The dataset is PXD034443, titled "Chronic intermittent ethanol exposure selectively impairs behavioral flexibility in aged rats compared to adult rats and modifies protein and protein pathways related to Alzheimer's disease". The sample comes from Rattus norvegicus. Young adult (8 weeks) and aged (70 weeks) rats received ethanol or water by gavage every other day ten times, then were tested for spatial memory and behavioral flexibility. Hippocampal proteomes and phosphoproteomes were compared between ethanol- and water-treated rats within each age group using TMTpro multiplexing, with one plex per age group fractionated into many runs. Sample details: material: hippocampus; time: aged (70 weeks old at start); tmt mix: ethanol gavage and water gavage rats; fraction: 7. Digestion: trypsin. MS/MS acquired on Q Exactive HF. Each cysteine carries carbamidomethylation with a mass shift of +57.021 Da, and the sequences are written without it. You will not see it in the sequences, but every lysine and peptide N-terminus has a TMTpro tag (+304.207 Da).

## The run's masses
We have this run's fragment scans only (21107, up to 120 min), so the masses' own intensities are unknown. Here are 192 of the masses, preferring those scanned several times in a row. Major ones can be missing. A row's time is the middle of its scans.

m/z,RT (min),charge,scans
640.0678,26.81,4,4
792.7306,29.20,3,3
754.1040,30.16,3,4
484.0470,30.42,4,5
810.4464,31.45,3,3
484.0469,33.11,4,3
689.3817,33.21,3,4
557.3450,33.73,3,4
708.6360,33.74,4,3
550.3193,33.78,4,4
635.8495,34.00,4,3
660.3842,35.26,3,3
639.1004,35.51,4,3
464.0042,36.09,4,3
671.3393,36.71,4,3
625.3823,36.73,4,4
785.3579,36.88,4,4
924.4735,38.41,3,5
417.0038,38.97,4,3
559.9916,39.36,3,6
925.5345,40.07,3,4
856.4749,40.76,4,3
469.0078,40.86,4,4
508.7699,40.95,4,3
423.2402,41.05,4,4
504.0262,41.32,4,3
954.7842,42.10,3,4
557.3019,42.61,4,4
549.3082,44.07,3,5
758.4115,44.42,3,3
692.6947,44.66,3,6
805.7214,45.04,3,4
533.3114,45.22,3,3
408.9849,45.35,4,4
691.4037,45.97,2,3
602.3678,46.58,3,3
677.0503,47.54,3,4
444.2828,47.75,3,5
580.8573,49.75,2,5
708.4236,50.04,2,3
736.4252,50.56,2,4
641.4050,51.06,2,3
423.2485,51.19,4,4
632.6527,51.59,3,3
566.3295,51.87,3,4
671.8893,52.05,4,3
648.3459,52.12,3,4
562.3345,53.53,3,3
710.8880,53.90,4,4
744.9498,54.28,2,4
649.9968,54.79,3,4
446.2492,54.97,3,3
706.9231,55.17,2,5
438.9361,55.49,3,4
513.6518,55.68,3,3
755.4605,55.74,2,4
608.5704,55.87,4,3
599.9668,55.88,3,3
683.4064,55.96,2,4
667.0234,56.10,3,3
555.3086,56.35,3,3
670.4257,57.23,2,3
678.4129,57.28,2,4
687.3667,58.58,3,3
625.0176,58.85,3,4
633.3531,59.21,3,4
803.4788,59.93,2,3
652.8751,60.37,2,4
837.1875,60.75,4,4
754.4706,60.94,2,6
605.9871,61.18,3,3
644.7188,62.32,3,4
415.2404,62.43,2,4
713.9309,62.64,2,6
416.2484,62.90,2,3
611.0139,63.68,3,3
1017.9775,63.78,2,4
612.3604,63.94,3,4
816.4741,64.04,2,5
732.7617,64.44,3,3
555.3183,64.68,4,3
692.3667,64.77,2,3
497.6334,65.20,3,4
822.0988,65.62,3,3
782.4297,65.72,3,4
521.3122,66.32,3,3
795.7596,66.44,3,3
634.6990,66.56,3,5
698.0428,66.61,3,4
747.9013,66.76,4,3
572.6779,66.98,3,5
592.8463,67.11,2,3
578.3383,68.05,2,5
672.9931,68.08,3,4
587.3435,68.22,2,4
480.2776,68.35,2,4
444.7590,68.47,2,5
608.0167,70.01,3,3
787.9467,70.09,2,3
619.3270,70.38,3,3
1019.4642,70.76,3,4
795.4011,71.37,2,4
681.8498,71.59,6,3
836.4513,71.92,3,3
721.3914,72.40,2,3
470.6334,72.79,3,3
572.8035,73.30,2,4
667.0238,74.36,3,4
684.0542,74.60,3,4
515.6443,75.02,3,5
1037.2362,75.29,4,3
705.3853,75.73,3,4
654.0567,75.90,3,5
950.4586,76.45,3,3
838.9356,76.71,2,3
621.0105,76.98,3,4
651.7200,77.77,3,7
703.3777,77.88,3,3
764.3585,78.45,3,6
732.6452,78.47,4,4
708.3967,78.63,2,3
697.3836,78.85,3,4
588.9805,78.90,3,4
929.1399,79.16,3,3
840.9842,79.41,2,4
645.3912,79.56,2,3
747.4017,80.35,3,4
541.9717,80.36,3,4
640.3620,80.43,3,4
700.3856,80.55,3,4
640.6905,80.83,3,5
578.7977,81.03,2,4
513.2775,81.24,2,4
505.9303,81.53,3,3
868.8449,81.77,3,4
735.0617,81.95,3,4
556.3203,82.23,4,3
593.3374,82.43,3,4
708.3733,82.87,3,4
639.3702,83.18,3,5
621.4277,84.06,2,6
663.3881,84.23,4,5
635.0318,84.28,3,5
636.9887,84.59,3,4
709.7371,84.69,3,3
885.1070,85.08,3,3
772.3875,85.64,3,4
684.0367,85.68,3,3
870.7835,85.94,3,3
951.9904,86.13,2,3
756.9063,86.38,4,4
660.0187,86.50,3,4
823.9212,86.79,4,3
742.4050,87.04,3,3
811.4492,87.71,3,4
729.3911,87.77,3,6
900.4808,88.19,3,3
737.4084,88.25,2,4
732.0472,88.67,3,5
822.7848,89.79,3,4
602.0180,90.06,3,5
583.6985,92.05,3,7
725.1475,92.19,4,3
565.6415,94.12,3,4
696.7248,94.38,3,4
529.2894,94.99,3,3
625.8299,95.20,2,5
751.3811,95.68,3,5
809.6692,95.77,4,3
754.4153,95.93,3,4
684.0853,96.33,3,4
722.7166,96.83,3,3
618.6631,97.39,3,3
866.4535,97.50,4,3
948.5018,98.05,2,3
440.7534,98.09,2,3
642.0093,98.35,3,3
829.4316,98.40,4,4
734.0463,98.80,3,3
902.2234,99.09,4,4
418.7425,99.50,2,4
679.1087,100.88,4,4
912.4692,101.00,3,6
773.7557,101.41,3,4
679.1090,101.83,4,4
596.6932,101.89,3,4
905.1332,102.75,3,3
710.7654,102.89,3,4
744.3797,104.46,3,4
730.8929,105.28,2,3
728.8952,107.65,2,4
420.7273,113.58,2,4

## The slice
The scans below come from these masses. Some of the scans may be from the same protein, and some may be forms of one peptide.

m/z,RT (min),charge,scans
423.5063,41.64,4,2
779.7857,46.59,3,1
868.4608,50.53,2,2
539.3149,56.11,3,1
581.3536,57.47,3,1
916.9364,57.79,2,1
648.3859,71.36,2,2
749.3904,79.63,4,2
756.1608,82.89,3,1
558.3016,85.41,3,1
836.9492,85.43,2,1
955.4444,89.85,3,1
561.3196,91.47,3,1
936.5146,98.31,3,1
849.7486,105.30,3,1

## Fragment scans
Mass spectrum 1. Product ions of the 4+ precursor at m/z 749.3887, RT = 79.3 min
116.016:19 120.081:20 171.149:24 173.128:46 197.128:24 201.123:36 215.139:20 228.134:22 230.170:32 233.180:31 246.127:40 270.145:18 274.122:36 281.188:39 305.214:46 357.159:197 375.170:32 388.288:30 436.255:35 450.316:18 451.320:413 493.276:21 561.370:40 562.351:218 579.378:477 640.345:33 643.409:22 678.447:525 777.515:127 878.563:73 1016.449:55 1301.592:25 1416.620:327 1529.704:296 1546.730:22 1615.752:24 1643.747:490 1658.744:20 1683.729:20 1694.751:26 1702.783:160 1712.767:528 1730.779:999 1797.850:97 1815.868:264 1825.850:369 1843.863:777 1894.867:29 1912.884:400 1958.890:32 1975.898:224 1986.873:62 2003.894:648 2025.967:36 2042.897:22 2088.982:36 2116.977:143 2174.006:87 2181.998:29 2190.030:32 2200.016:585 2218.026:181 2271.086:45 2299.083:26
Candidate: MGFCTDREDINSLCLTVVQK (confidence 99%)
From: Hydroxymethylglutaryl-CoA synthase, cytoplasmic (Hmgcs1, P17425)
Annotation: [(120.081, "imm(F)"), (173.128, "int. SL-CO"), (197.128, "int. LT-H2O"), (201.123, "int. SL"), (215.139, "int. LT"), (228.134, "int. IN"), (246.127, "int. LC-CO"), (274.122, "int. LC"), (305.214, "tag ion"), (357.159, "int. CLT-H2O"), (375.170, "int. CLT"), (436.255, "b1+"), (451.320, "y1+"), (493.276, "b2+"), (561.370, "y2-H2O+"), (562.351, "y2-NH3+"), (579.378, "y2+"), (640.345, "b3+"), (678.447, "y3+"), (777.515, "y4+"), (878.563, "y5+"), (1016.449, "b6+"), (1301.592, "b8+"), (1416.620, "b9+"), (1529.704, "b10+"), (1615.752, "a11+"), (1643.747, "b11+"), (1702.783, "a12+"), (1712.767, "b12-H2O+"), (1730.779, "b12+"), (1815.868, "a13+"), (1825.850, "b13-H2O+"), (1843.863, "b13+"), (1975.898, "a14+"), (1986.873, "b14-NH3+"), (2003.894, "b14+"), (2088.982, "a15+"), (2116.977, "b15+"), (2190.030, "a16+"), (2200.016, "b16-H2O+"), (2218.026, "b16+"), (2299.083, "b17-H2O+")]

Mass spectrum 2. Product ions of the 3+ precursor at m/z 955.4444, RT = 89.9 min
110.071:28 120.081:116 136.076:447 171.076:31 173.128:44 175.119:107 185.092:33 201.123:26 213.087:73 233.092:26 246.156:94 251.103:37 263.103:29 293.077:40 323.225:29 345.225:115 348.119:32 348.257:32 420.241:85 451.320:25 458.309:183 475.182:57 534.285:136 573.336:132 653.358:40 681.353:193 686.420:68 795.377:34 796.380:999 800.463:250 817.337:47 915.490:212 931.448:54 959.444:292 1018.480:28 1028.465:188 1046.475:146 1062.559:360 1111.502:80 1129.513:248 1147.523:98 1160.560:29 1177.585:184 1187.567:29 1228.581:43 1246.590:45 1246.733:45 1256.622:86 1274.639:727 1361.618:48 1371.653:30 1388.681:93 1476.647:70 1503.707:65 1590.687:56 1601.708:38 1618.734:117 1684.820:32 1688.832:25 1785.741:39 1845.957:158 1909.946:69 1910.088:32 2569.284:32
Candidate: DGGFDYSTVDDNPDFDNLDIVAR (confidence 99%)
From: Coiled-coil domain containing 97 (Ccdc97, D4A4L2)
Annotation: [(120.081, "imm(F)"), (136.076, "imm(Y)"), (173.128, "int. TV-CO"), (175.119, "y1+"), (185.092, "int. PD-CO"), (201.123, "int. TV"), (213.087, "int. PD"), (233.092, "int. YS-H2O"), (246.156, "y2+"), (251.103, "int. YS"), (263.103, "int. FD"), (345.225, "y3+"), (420.241, "b1+"), (458.309, "y4+"), (475.182, "int. PDFD"), (534.285, "b3+"), (573.336, "y5+"), (653.358, "a4+"), (681.353, "b4+"), (686.420, "y6+"), (796.380, "b5+"), (800.463, "y7+"), (915.490, "y8+"), (931.448, "a6+"), (959.444, "b6+"), (1018.480, "a7+"), (1028.465, "b7-H2O+"), (1046.475, "b7+"), (1062.559, "y9+"), (1129.513, "b8-H2O+"), (1147.523, "b8+"), (1160.560, "y10-NH3+"), (1177.585, "y10+"), (1228.581, "b9-H2O+"), (1246.590, "b9+"), (1256.622, "y11-H2O+"), (1274.639, "y11+"), (1361.618, "b10+"), (1371.653, "y12-NH3+"), (1388.681, "y12+"), (1476.647, "b11+"), (1503.707, "y13+"), (1590.687, "b12+"), (1601.708, "y14-NH3+"), (1618.734, "y14+"), (1785.741, "b14-NH3+")]

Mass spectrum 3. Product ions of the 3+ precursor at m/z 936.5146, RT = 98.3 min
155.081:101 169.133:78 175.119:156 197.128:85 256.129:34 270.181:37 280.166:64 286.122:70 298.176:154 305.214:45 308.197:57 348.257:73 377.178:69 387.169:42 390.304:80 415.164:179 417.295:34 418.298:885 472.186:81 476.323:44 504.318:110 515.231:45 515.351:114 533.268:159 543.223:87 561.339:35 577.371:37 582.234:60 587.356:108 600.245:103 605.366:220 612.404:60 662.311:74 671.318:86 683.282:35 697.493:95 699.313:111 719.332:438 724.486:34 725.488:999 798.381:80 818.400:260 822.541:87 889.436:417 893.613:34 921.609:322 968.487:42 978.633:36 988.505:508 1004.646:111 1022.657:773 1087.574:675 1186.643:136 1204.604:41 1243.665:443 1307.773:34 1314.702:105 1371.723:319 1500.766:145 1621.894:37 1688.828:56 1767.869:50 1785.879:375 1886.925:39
Candidate: LPPLPVTPGMEGAGVVVAVGEGVSDR (confidence 99%)
From: Synaptic vesicle membrane protein VAT-1 homolog (Vat1, Q3MIE4)
Annotation: [(155.081, "int. PG"), (169.133, "int. PV-CO"), (175.119, "y1+"), (197.128, "int. PV"), (256.129, "int. TPG"), (270.181, "int. VVA"), (280.166, "int. PVT-H2O"), (286.122, "int. PGM"), (298.176, "int. PVT"), (305.214, "tag ion"), (308.197, "int. PPL"), (377.178, "y3+"), (387.169, "int. TPGM"), (390.304, "a1+"), (415.164, "int. PGME"), (418.298, "b1+"), (472.186, "int. PGMEG"), (504.318, "int. PPLPV"), (515.351, "b2+"), (533.268, "y5+"), (543.223, "int. PGMEGA"), (605.366, "int. PPLPVT"), (612.404, "b3+"), (662.311, "y6+"), (697.493, "a4+"), (719.332, "y7+"), (725.488, "b4+"), (818.400, "y8+"), (822.541, "b5+"), (889.436, "y9+"), (893.613, "a6+"), (921.609, "b6+"), (988.505, "y10+"), (1004.646, "b7-H2O+"), (1022.657, "b7+"), (1087.574, "y11+"), (1186.643, "y12+"), (1243.665, "y13+"), (1307.773, "b10+"), (1314.702, "y14+"), (1371.723, "y15+"), (1500.766, "y16+"), (1621.894, "b14+"), (1688.828, "y18+"), (1767.869, "y19-H2O+"), (1785.879, "y19+"), (1886.925, "y20+")]

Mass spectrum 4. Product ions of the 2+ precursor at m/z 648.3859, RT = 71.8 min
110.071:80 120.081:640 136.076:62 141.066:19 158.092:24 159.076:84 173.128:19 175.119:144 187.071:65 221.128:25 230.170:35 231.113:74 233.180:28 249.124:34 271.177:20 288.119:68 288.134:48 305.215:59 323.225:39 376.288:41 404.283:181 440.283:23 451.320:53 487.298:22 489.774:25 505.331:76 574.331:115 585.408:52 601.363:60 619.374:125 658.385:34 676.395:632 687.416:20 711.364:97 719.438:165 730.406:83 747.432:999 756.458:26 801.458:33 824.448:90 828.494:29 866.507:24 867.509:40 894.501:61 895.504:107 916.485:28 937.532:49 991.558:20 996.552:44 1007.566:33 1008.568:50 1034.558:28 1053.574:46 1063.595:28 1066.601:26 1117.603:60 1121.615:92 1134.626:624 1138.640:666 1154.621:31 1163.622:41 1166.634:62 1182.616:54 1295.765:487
Candidate: YNELLALR (confidence 90%)
From: Myotubularin (Mtm1, Q6AXQ4)
Annotation: [(136.076, "imm(Y)"), (158.092, "y1-NH3+"), (175.119, "y1+"), (271.177, "y2-NH3+"), (305.215, "tag ion"), (440.283, "a1+"), (585.408, "y5+"), (711.364, "b3+"), (824.448, "b4+"), (828.494, "y7+"), (937.532, "b5+"), (1008.568, "b6+"), (1295.765, "precursor+")]

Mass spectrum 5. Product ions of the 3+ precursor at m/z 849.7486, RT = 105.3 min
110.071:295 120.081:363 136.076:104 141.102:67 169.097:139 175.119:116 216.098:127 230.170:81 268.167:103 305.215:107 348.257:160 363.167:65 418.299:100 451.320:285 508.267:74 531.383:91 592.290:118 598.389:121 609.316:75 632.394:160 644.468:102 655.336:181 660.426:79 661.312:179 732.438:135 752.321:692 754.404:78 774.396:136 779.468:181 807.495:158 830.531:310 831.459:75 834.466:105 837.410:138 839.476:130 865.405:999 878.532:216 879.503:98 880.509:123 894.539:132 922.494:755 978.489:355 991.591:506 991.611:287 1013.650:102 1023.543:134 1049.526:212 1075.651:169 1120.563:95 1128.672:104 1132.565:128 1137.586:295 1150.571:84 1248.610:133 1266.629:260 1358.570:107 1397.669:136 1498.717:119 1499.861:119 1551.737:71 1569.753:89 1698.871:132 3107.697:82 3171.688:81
Candidate: N(deam)GDCIIATMENTPAVFFWR (confidence 95%)
From: NACHT and WD repeat domain containing 2 (Nwd2, A0A0G2JZT1)
Annotation: [(120.081, "imm(F)"), (141.102, "int. PA-CO"), (169.097, "int. PA"), (175.119, "y1+"), (216.098, "int. NT"), (268.167, "int. PAV"), (305.215, "tag ion"), (508.267, "y3+"), (592.290, "b3+"), (655.336, "y4+"), (752.321, "b4+"), (754.404, "y5+"), (837.410, "a5+"), (865.405, "b5+"), (922.494, "y7+"), (978.489, "b6+"), (1023.543, "y8+"), (1049.526, "b7+"), (1120.563, "y9-NH3+"), (1132.565, "b8-H2O+"), (1137.586, "y9+"), (1150.571, "b8+"), (1248.610, "y10-H2O+"), (1266.629, "y10+"), (1397.669, "y11+"), (1498.717, "y12+"), (1551.737, "y13-H2O+"), (1569.753, "y13+")]

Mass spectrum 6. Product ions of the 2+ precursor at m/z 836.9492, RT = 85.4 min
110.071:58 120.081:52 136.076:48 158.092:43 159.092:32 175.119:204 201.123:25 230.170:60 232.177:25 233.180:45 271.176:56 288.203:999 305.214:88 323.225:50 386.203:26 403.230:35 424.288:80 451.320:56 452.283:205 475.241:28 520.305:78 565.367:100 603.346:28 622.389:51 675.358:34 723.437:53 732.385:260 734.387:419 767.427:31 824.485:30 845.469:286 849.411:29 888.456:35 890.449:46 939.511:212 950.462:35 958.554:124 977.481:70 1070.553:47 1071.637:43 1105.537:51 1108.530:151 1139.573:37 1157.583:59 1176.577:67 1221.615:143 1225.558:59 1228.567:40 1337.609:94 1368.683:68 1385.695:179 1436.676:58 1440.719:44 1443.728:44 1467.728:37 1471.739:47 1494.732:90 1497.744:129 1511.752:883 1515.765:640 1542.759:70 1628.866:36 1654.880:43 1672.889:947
Candidate: FLGTTDMSIDLR (confidence 99%)
From: NACHT and WD repeat domain containing 2 (Nwd2, A0A0G2JZT1)
Annotation: [(120.081, "imm(F)"), (158.092, "y1-NH3+"), (175.119, "y1+"), (271.176, "y2-NH3+"), (288.203, "y2+"), (305.214, "tag ion"), (386.203, "y3-NH3+"), (403.230, "y3+"), (424.288, "a1+"), (452.283, "b1+"), (565.367, "b2+"), (603.346, "y5+"), (622.389, "b3+"), (723.437, "b4+"), (734.387, "y6+"), (824.485, "b5+"), (849.411, "y7+"), (939.511, "b6+"), (950.462, "y8+"), (1070.553, "b7+"), (1108.530, "y10+"), (1139.573, "b8-H2O+"), (1157.583, "b8+"), (1221.615, "y11+"), (1385.695, "b10+"), (1672.889, "precursor+")]

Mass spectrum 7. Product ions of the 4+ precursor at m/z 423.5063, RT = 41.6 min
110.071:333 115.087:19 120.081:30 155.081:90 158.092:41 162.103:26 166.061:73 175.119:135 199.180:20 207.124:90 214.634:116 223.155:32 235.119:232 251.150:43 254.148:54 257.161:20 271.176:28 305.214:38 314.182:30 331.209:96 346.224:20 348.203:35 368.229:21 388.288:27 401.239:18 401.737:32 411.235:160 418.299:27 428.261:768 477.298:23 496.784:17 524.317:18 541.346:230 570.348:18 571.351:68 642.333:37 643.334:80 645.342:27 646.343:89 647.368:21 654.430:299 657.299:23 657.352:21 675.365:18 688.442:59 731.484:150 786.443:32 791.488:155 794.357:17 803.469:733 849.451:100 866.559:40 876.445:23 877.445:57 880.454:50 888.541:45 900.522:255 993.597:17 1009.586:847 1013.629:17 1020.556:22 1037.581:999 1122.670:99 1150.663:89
Candidate: INRDPHLLPGVR (confidence 99%)
From: Metabotropic glutamate receptor 2 (Grm2, P31421)
Annotation: [(110.071, "imm(H)"), (155.081, "int. PG"), (158.092, "y1-NH3+"), (175.119, "y1+"), (207.124, "int. PH-CO"), (214.634, "y4++"), (223.155, "int. HL-CO"), (235.119, "int. PH"), (251.150, "int. HL"), (254.148, "int. PGV"), (257.161, "y2-NH3+"), (271.176, "y5++"), (305.214, "tag ion"), (314.182, "y3-NH3+"), (331.209, "y3+"), (348.203, "int. PHL"), (411.235, "y4-NH3+"), (418.299, "b1+"), (428.261, "y4+"), (524.317, "y5-NH3+"), (541.346, "y5+"), (654.430, "y6+"), (688.442, "b3+"), (786.443, "b4-NH3+"), (791.488, "y7+"), (803.469, "b4+"), (888.541, "y8+"), (900.522, "b5+"), (1009.586, "a6+"), (1020.556, "b6-NH3+"), (1037.581, "b6+"), (1122.670, "a7+"), (1150.663, "b7+")]

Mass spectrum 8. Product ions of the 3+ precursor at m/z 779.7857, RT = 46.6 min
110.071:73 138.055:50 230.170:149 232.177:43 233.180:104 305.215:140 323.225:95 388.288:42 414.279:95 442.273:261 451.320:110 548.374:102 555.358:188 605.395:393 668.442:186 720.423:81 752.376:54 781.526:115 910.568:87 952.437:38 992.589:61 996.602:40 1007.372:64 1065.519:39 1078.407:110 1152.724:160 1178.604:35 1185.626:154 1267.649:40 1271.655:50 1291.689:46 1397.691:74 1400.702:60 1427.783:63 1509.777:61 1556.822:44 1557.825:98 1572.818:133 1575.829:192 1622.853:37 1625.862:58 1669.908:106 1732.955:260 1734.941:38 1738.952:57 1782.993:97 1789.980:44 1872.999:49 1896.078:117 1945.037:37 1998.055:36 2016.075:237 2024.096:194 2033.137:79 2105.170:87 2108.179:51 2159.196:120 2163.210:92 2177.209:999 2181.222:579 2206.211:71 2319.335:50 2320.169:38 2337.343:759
Candidate: HLLLECDKDGPK (confidence 99%)
From: NACHT and WD repeat domain containing 2 (Nwd2, A0A0G2JZT1)
Annotation: [(110.071, "imm(H)"), (305.215, "tag ion"), (414.279, "a1+"), (442.273, "b1+"), (451.320, "y1+"), (548.374, "y2+"), (555.358, "b2+"), (605.395, "y3+"), (668.442, "b3+"), (720.423, "y4+"), (781.526, "b4+"), (910.568, "b5+"), (1152.724, "y5+"), (1185.626, "b7+"), (1427.783, "y7+"), (1556.822, "y8+"), (1669.908, "y9+"), (1732.955, "b9+"), (1782.993, "y10+"), (1789.980, "b10+"), (1896.078, "y11+"), (2337.343, "precursor+")]

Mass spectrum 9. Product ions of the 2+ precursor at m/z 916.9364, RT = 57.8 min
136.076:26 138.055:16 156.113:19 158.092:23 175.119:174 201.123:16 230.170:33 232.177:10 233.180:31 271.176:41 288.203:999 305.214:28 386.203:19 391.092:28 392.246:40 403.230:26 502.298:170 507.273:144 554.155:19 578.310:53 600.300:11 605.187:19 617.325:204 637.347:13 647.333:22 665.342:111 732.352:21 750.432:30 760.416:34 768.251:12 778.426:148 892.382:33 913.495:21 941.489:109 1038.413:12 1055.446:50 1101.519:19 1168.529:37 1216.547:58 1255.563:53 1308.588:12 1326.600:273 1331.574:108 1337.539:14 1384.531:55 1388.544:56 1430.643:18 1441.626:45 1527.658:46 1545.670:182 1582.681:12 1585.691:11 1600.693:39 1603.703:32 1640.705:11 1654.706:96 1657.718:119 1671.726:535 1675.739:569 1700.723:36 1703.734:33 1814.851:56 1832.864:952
Candidate: SDASLYCDDVDIR (confidence 99%)
From: Ras-specific guanine nucleotide-releasing factor 1 (Rasgrf1, P28818)
Annotation: [(136.076, "imm(Y)"), (158.092, "y1-NH3+"), (175.119, "y1+"), (201.123, "int. SL"), (271.176, "y2-NH3+"), (288.203, "y2+"), (305.214, "tag ion"), (386.203, "y3-NH3+"), (391.092, "int. CDD"), (392.246, "b1+"), (403.230, "y3+"), (502.298, "y4+"), (507.273, "b2+"), (554.155, "int. YCDD"), (578.310, "b3+"), (600.300, "y5-NH3+"), (617.325, "y5+"), (637.347, "a4+"), (647.333, "b4-H2O+"), (665.342, "b4+"), (732.352, "y6+"), (750.432, "a5+"), (760.416, "b5-H2O+"), (778.426, "b5+"), (892.382, "y7+"), (913.495, "a6+"), (941.489, "b6+"), (1038.413, "y8-NH3+"), (1055.446, "y8+"), (1101.519, "b7+"), (1168.529, "y9+"), (1216.547, "b8+"), (1255.563, "y10+"), (1308.588, "y11-H2O+"), (1326.600, "y11+"), (1331.574, "b9+"), (1430.643, "b10+"), (1441.626, "y12+"), (1527.658, "b11-H2O+"), (1545.670, "b11+"), (1832.864, "precursor+")]

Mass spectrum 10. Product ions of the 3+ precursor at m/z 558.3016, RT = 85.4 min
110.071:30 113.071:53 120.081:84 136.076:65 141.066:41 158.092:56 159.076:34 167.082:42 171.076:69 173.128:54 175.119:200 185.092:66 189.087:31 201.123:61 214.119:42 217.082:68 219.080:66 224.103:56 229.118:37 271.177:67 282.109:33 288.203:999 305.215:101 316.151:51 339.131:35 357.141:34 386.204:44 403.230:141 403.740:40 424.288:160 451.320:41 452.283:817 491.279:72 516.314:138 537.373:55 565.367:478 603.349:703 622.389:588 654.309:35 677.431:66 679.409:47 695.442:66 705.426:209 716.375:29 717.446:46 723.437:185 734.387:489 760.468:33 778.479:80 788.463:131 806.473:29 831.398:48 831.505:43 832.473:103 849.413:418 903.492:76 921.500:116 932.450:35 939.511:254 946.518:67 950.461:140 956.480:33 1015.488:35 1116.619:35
The same neutral mass as scan 6, in a different charge state and at about the same time. Recurring here: scan 6's b6+, y1+, y2+, y3+, y5+, y6+, y7+ and y8+.
Candidate: FLGTTDMSIDLR (confidence 99%)
From: NACHT and WD repeat domain containing 2 (Nwd2, A0A0G2JZT1)
Annotation: [(120.081, "imm(F)"), (141.066, "int. GT-H2O"), (158.092, "y1-NH3+"), (159.076, "int. GT"), (173.128, "int. SI-CO"), (175.119, "y1+"), (189.087, "int. TD-CO"), (201.123, "int. SI"), (217.082, "int. TD"), (219.080, "int. MS"), (229.118, "int. ID"), (271.177, "y2-NH3+"), (288.203, "y2+"), (305.215, "tag ion"), (316.151, "int. SID"), (386.204, "y3-NH3+"), (403.230, "y3+"), (424.288, "a1+"), (452.283, "b1+"), (516.314, "y4+"), (537.373, "a2+"), (565.367, "b2+"), (603.349, "y5+"), (622.389, "b3+"), (695.442, "a4+"), (705.426, "b4-H2O+"), (716.375, "y6-H2O+"), (723.437, "b4+"), (734.387, "y6+"), (806.473, "b5-H2O+"), (831.398, "y7-H2O+"), (849.413, "y7+"), (921.500, "b6-H2O+"), (932.450, "y8-H2O+"), (939.511, "b6+"), (950.461, "y8+")]

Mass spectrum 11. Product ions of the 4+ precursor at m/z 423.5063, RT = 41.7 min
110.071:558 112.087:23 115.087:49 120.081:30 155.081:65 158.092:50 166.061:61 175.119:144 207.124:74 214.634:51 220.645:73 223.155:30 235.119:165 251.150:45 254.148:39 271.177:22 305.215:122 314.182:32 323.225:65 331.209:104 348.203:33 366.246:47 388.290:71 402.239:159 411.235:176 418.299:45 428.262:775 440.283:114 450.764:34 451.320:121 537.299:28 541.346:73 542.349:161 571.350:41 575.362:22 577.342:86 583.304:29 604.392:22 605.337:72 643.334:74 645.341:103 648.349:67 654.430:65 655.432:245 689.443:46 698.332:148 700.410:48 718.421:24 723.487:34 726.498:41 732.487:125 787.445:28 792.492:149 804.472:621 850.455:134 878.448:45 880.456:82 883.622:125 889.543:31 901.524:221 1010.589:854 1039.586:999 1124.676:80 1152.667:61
The same precursor as scan 7 and at about the same time. Shared peaks include scan 7's b1+, y1+, y3+, y4+, y4++, y5+, y5++ and y6+.
Candidate: INRDPHLLPGVR (confidence 99%)
From: Metabotropic glutamate receptor 2 (Grm2, P31421)
Annotation: [(110.071, "imm(H)"), (112.087, "imm(R-NH3)"), (158.092, "y1-NH3+"), (175.119, "y1+"), (214.634, "y4++"), (254.148, "int. PGV"), (271.177, "y5++"), (305.215, "tag ion"), (314.182, "y3-NH3+"), (331.209, "y3+"), (348.203, "int. PHL"), (402.239, "b4++"), (411.235, "y4-NH3+"), (418.299, "b1+"), (428.262, "y4+"), (450.764, "b5++"), (541.346, "y5+"), (654.430, "y6+"), (700.410, "b10-H2O++")]

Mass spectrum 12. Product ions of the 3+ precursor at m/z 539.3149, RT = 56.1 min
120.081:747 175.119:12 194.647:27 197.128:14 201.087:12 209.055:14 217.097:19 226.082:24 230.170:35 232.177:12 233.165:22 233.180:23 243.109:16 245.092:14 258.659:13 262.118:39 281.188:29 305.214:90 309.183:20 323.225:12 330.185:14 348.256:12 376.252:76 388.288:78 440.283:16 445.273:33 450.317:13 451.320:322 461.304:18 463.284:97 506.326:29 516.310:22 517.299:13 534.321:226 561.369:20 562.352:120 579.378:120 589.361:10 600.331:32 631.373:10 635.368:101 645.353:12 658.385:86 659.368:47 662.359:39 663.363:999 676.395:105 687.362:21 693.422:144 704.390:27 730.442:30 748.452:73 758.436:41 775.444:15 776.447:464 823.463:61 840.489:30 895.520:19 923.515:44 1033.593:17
Candidate: ASAELFNQK (confidence 99%)
From: Hydroxymethylglutaryl-CoA synthase, cytoplasmic (Hmgcs1, P17425)
Annotation: [(120.081, "imm(F)"), (201.087, "int. AE"), (243.109, "int. NQ"), (262.118, "int. FN"), (305.214, "tag ion"), (348.256, "a1+"), (376.252, "b1+"), (445.273, "b2-H2O+"), (451.320, "y1+"), (463.284, "b2+"), (506.326, "a3+"), (516.310, "b3-H2O+"), (534.321, "b3+"), (561.369, "y2-H2O+"), (562.352, "y2-NH3+"), (579.378, "y2+"), (635.368, "a4+"), (645.353, "b4-H2O+"), (663.363, "b4+"), (676.395, "y3-NH3+"), (693.422, "y3+"), (748.452, "a5+"), (758.436, "b5-H2O+"), (776.447, "b5+"), (823.463, "y4-NH3+"), (840.489, "y4+"), (895.520, "a6+"), (923.515, "b6+")]

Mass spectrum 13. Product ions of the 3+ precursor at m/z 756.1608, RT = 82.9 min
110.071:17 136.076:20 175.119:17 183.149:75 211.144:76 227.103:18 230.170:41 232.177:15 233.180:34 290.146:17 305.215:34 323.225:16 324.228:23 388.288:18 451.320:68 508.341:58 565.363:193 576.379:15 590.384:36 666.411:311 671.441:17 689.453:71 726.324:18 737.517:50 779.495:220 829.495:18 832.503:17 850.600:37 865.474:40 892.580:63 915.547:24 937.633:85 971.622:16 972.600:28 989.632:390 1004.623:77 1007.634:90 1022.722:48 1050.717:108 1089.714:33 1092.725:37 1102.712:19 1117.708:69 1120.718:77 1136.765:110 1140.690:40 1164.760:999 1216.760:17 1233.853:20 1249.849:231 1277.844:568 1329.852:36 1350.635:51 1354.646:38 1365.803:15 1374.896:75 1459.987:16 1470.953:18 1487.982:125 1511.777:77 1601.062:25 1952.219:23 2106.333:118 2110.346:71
Candidate: KLSLNIPIITGGK (confidence 99%)
From: Ras-specific guanine nucleotide-releasing factor 1 (Rasgrf1, P28818)
Annotation: [(183.149, "int. IP-CO"), (211.144, "int. IP"), (305.215, "tag ion"), (324.228, "int. IPI"), (451.320, "y1+"), (508.341, "y2+"), (565.363, "y3+"), (666.411, "y4+"), (737.517, "b1+"), (779.495, "y5+"), (850.600, "b2+"), (892.580, "y6+"), (937.633, "b3+"), (971.622, "y7-H2O+"), (972.600, "y7-NH3+"), (989.632, "y7+"), (1022.722, "a4+"), (1050.717, "b4+"), (1102.712, "y8+"), (1136.765, "a5+"), (1164.760, "b5+"), (1216.760, "y9+"), (1249.849, "a6+"), (1277.844, "b6+"), (1329.852, "y10+"), (1374.896, "b7+"), (1459.987, "a8+"), (1470.953, "b8-NH3+"), (1487.982, "b8+"), (1601.062, "b9+")]

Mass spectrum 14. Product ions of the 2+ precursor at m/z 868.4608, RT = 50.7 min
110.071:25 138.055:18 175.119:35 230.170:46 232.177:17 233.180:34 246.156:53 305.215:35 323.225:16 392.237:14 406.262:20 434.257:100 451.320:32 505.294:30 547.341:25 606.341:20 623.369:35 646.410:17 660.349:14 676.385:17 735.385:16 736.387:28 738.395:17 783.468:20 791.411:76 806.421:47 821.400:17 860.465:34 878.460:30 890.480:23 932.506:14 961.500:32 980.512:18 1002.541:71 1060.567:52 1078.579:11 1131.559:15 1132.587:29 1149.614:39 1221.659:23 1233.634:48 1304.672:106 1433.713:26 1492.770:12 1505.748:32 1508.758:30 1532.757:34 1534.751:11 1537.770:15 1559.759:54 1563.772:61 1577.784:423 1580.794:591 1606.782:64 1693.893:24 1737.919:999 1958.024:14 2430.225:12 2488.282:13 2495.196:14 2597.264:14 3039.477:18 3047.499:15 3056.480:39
Candidate: EATEAATVAAAAEAR (confidence 90%)
From: Synaptic vesicle membrane protein VAT-1 homolog (Vat1, Q3MIE4)
Annotation: [(175.119, "y1+"), (246.156, "y2+"), (305.215, "tag ion"), (406.262, "a1+"), (434.257, "b1+"), (505.294, "b2+"), (606.341, "b3+"), (735.385, "b4+"), (806.421, "b5+")]

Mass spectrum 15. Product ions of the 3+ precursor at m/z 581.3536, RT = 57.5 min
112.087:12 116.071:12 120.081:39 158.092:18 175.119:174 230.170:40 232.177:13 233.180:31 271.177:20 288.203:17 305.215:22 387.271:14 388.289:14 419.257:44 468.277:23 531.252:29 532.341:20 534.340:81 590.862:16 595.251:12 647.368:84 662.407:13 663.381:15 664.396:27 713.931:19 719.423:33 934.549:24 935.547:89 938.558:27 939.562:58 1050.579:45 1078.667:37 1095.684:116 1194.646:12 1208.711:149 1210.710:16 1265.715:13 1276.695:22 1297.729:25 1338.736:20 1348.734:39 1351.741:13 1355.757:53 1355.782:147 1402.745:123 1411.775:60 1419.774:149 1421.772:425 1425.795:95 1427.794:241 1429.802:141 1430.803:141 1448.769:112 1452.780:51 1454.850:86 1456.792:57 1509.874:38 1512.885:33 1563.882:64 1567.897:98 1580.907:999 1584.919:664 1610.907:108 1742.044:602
Candidate: NIDKEFVIR (confidence 99%)
From: Ras-specific guanine nucleotide-releasing factor 1 (Rasgrf1, P28818)
Annotation: [(112.087, "imm(R-NH3)"), (120.081, "imm(F)"), (158.092, "y1-NH3+"), (175.119, "y1+"), (271.177, "y2-NH3+"), (288.203, "y2+"), (305.215, "tag ion"), (387.271, "y3+"), (419.257, "b1+"), (532.341, "b2+"), (534.340, "y4+"), (647.368, "b3+"), (662.407, "y8++"), (663.381, "y5+"), (1078.667, "y6-NH3+"), (1095.684, "y6+"), (1208.711, "b5+"), (1210.710, "y7+"), (1355.782, "b6+"), (1454.850, "b7+"), (1742.044, "precursor+")]

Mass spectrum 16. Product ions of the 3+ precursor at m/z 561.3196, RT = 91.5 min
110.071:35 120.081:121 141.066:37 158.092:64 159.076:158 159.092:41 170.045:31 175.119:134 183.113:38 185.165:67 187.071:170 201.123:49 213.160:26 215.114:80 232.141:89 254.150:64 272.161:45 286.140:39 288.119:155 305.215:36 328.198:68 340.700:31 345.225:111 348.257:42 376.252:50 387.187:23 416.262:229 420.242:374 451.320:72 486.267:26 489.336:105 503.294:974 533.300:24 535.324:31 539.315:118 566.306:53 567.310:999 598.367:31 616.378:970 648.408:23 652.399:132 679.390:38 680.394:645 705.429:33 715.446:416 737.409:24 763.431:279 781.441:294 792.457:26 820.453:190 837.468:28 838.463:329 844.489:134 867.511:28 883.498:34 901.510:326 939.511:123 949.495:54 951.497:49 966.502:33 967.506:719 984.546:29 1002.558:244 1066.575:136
Candidate: DFITGEVISALGR (confidence 99%)
From: Actin binding LIM protein family, member 3 (Ablim3, A0ABK0M3S5)
Annotation: [(120.081, "imm(F)"), (141.066, "int. TG-H2O"), (158.092, "y1-NH3+"), (159.076, "int. TG"), (175.119, "y1+"), (183.113, "int. IS-H2O"), (185.165, "int. VI-CO"), (187.071, "int. GE"), (201.123, "int. IS"), (213.160, "int. VI"), (215.114, "y2-NH3+"), (232.141, "y2+"), (254.150, "int. ITG-H2O"), (272.161, "int. ITG"), (286.140, "int. GEV"), (288.119, "int. TGE"), (305.215, "tag ion"), (328.198, "y3-NH3+"), (345.225, "y3+"), (387.187, "int. TGEV"), (416.262, "y4+"), (420.242, "b1+"), (486.267, "y5-NH3+"), (503.294, "y5+"), (539.315, "a2+"), (567.310, "b2+"), (598.367, "y6-H2O+"), (616.378, "y6+"), (652.399, "a3+"), (680.394, "b3+"), (715.446, "y7+"), (763.431, "b4-H2O+"), (781.441, "b4+"), (820.453, "b5-H2O+"), (838.463, "b5+"), (844.489, "y8+"), (883.498, "y9-H2O+"), (901.510, "y9+"), (939.511, "a6+"), (949.495, "b6-H2O+"), (967.506, "b6+"), (984.546, "y10-H2O+"), (1002.558, "y10+"), (1066.575, "b7+")]

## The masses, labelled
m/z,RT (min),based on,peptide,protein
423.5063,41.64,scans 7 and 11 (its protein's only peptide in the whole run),INRDPHLLPGVR,Grm2 (rests on one peptide)
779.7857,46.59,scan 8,HLLLECDKDGPK,Nwd2
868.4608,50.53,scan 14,EATEAATVAAAAEAR,Vat1
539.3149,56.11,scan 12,ASAELFNQK,Hmgcs1
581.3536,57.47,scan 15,NIDKEFVIR,Rasgrf1
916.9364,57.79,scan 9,SDASLYCDDVDIR,Rasgrf1
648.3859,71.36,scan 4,YNELLALR,Mtm1
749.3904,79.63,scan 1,MGFCTDREDINSLCLTVVQK,Hmgcs1
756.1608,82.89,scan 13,KLSLNIPIITGGK,Rasgrf1
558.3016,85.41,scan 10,FLGTTDMSIDLR,Nwd2
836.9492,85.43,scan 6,FLGTTDMSIDLR,Nwd2
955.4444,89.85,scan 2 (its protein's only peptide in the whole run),DGGFDYSTVDDNPDFDNLDIVAR,Ccdc97 (rests on one peptide)
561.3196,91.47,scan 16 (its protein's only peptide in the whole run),DFITGEVISALGR,Ablim3 (rests on one peptide)
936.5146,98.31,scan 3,LPPLPVTPGMEGAGVVVAVGEGVSDR,Vat1
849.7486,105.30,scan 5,N(deam)GDCIIATMENTPAVFFWR,Nwd2

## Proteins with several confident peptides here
- Scans 1 and 12: 2 peptides of Hydroxymethylglutaryl-CoA synthase, cytoplasmic (Hmgcs1, P17425). These scans cover residues 56-75 and 322-330 of its 520 residues.
- Scans 3 and 14: 2 peptides of Synaptic vesicle membrane protein VAT-1 homolog (Vat1, Q3MIE4). These scans cover residues 6-20 and 114-139 of its 404 residues.
- Scans 5, 6, 8 and 10: 3 peptides of NACHT and WD repeat domain containing 2 (Nwd2, A0A0G2JZT1). These scans cover residues 465-476, 942-953 and 1254-1272 of its 1754 residues.
- Scans 9, 13 and 15: 3 peptides of Ras-specific guanine nucleotide-releasing factor 1 (Rasgrf1, P28818). These scans cover residues 608-620, 737-749 and 910-918 of its 1244 residues.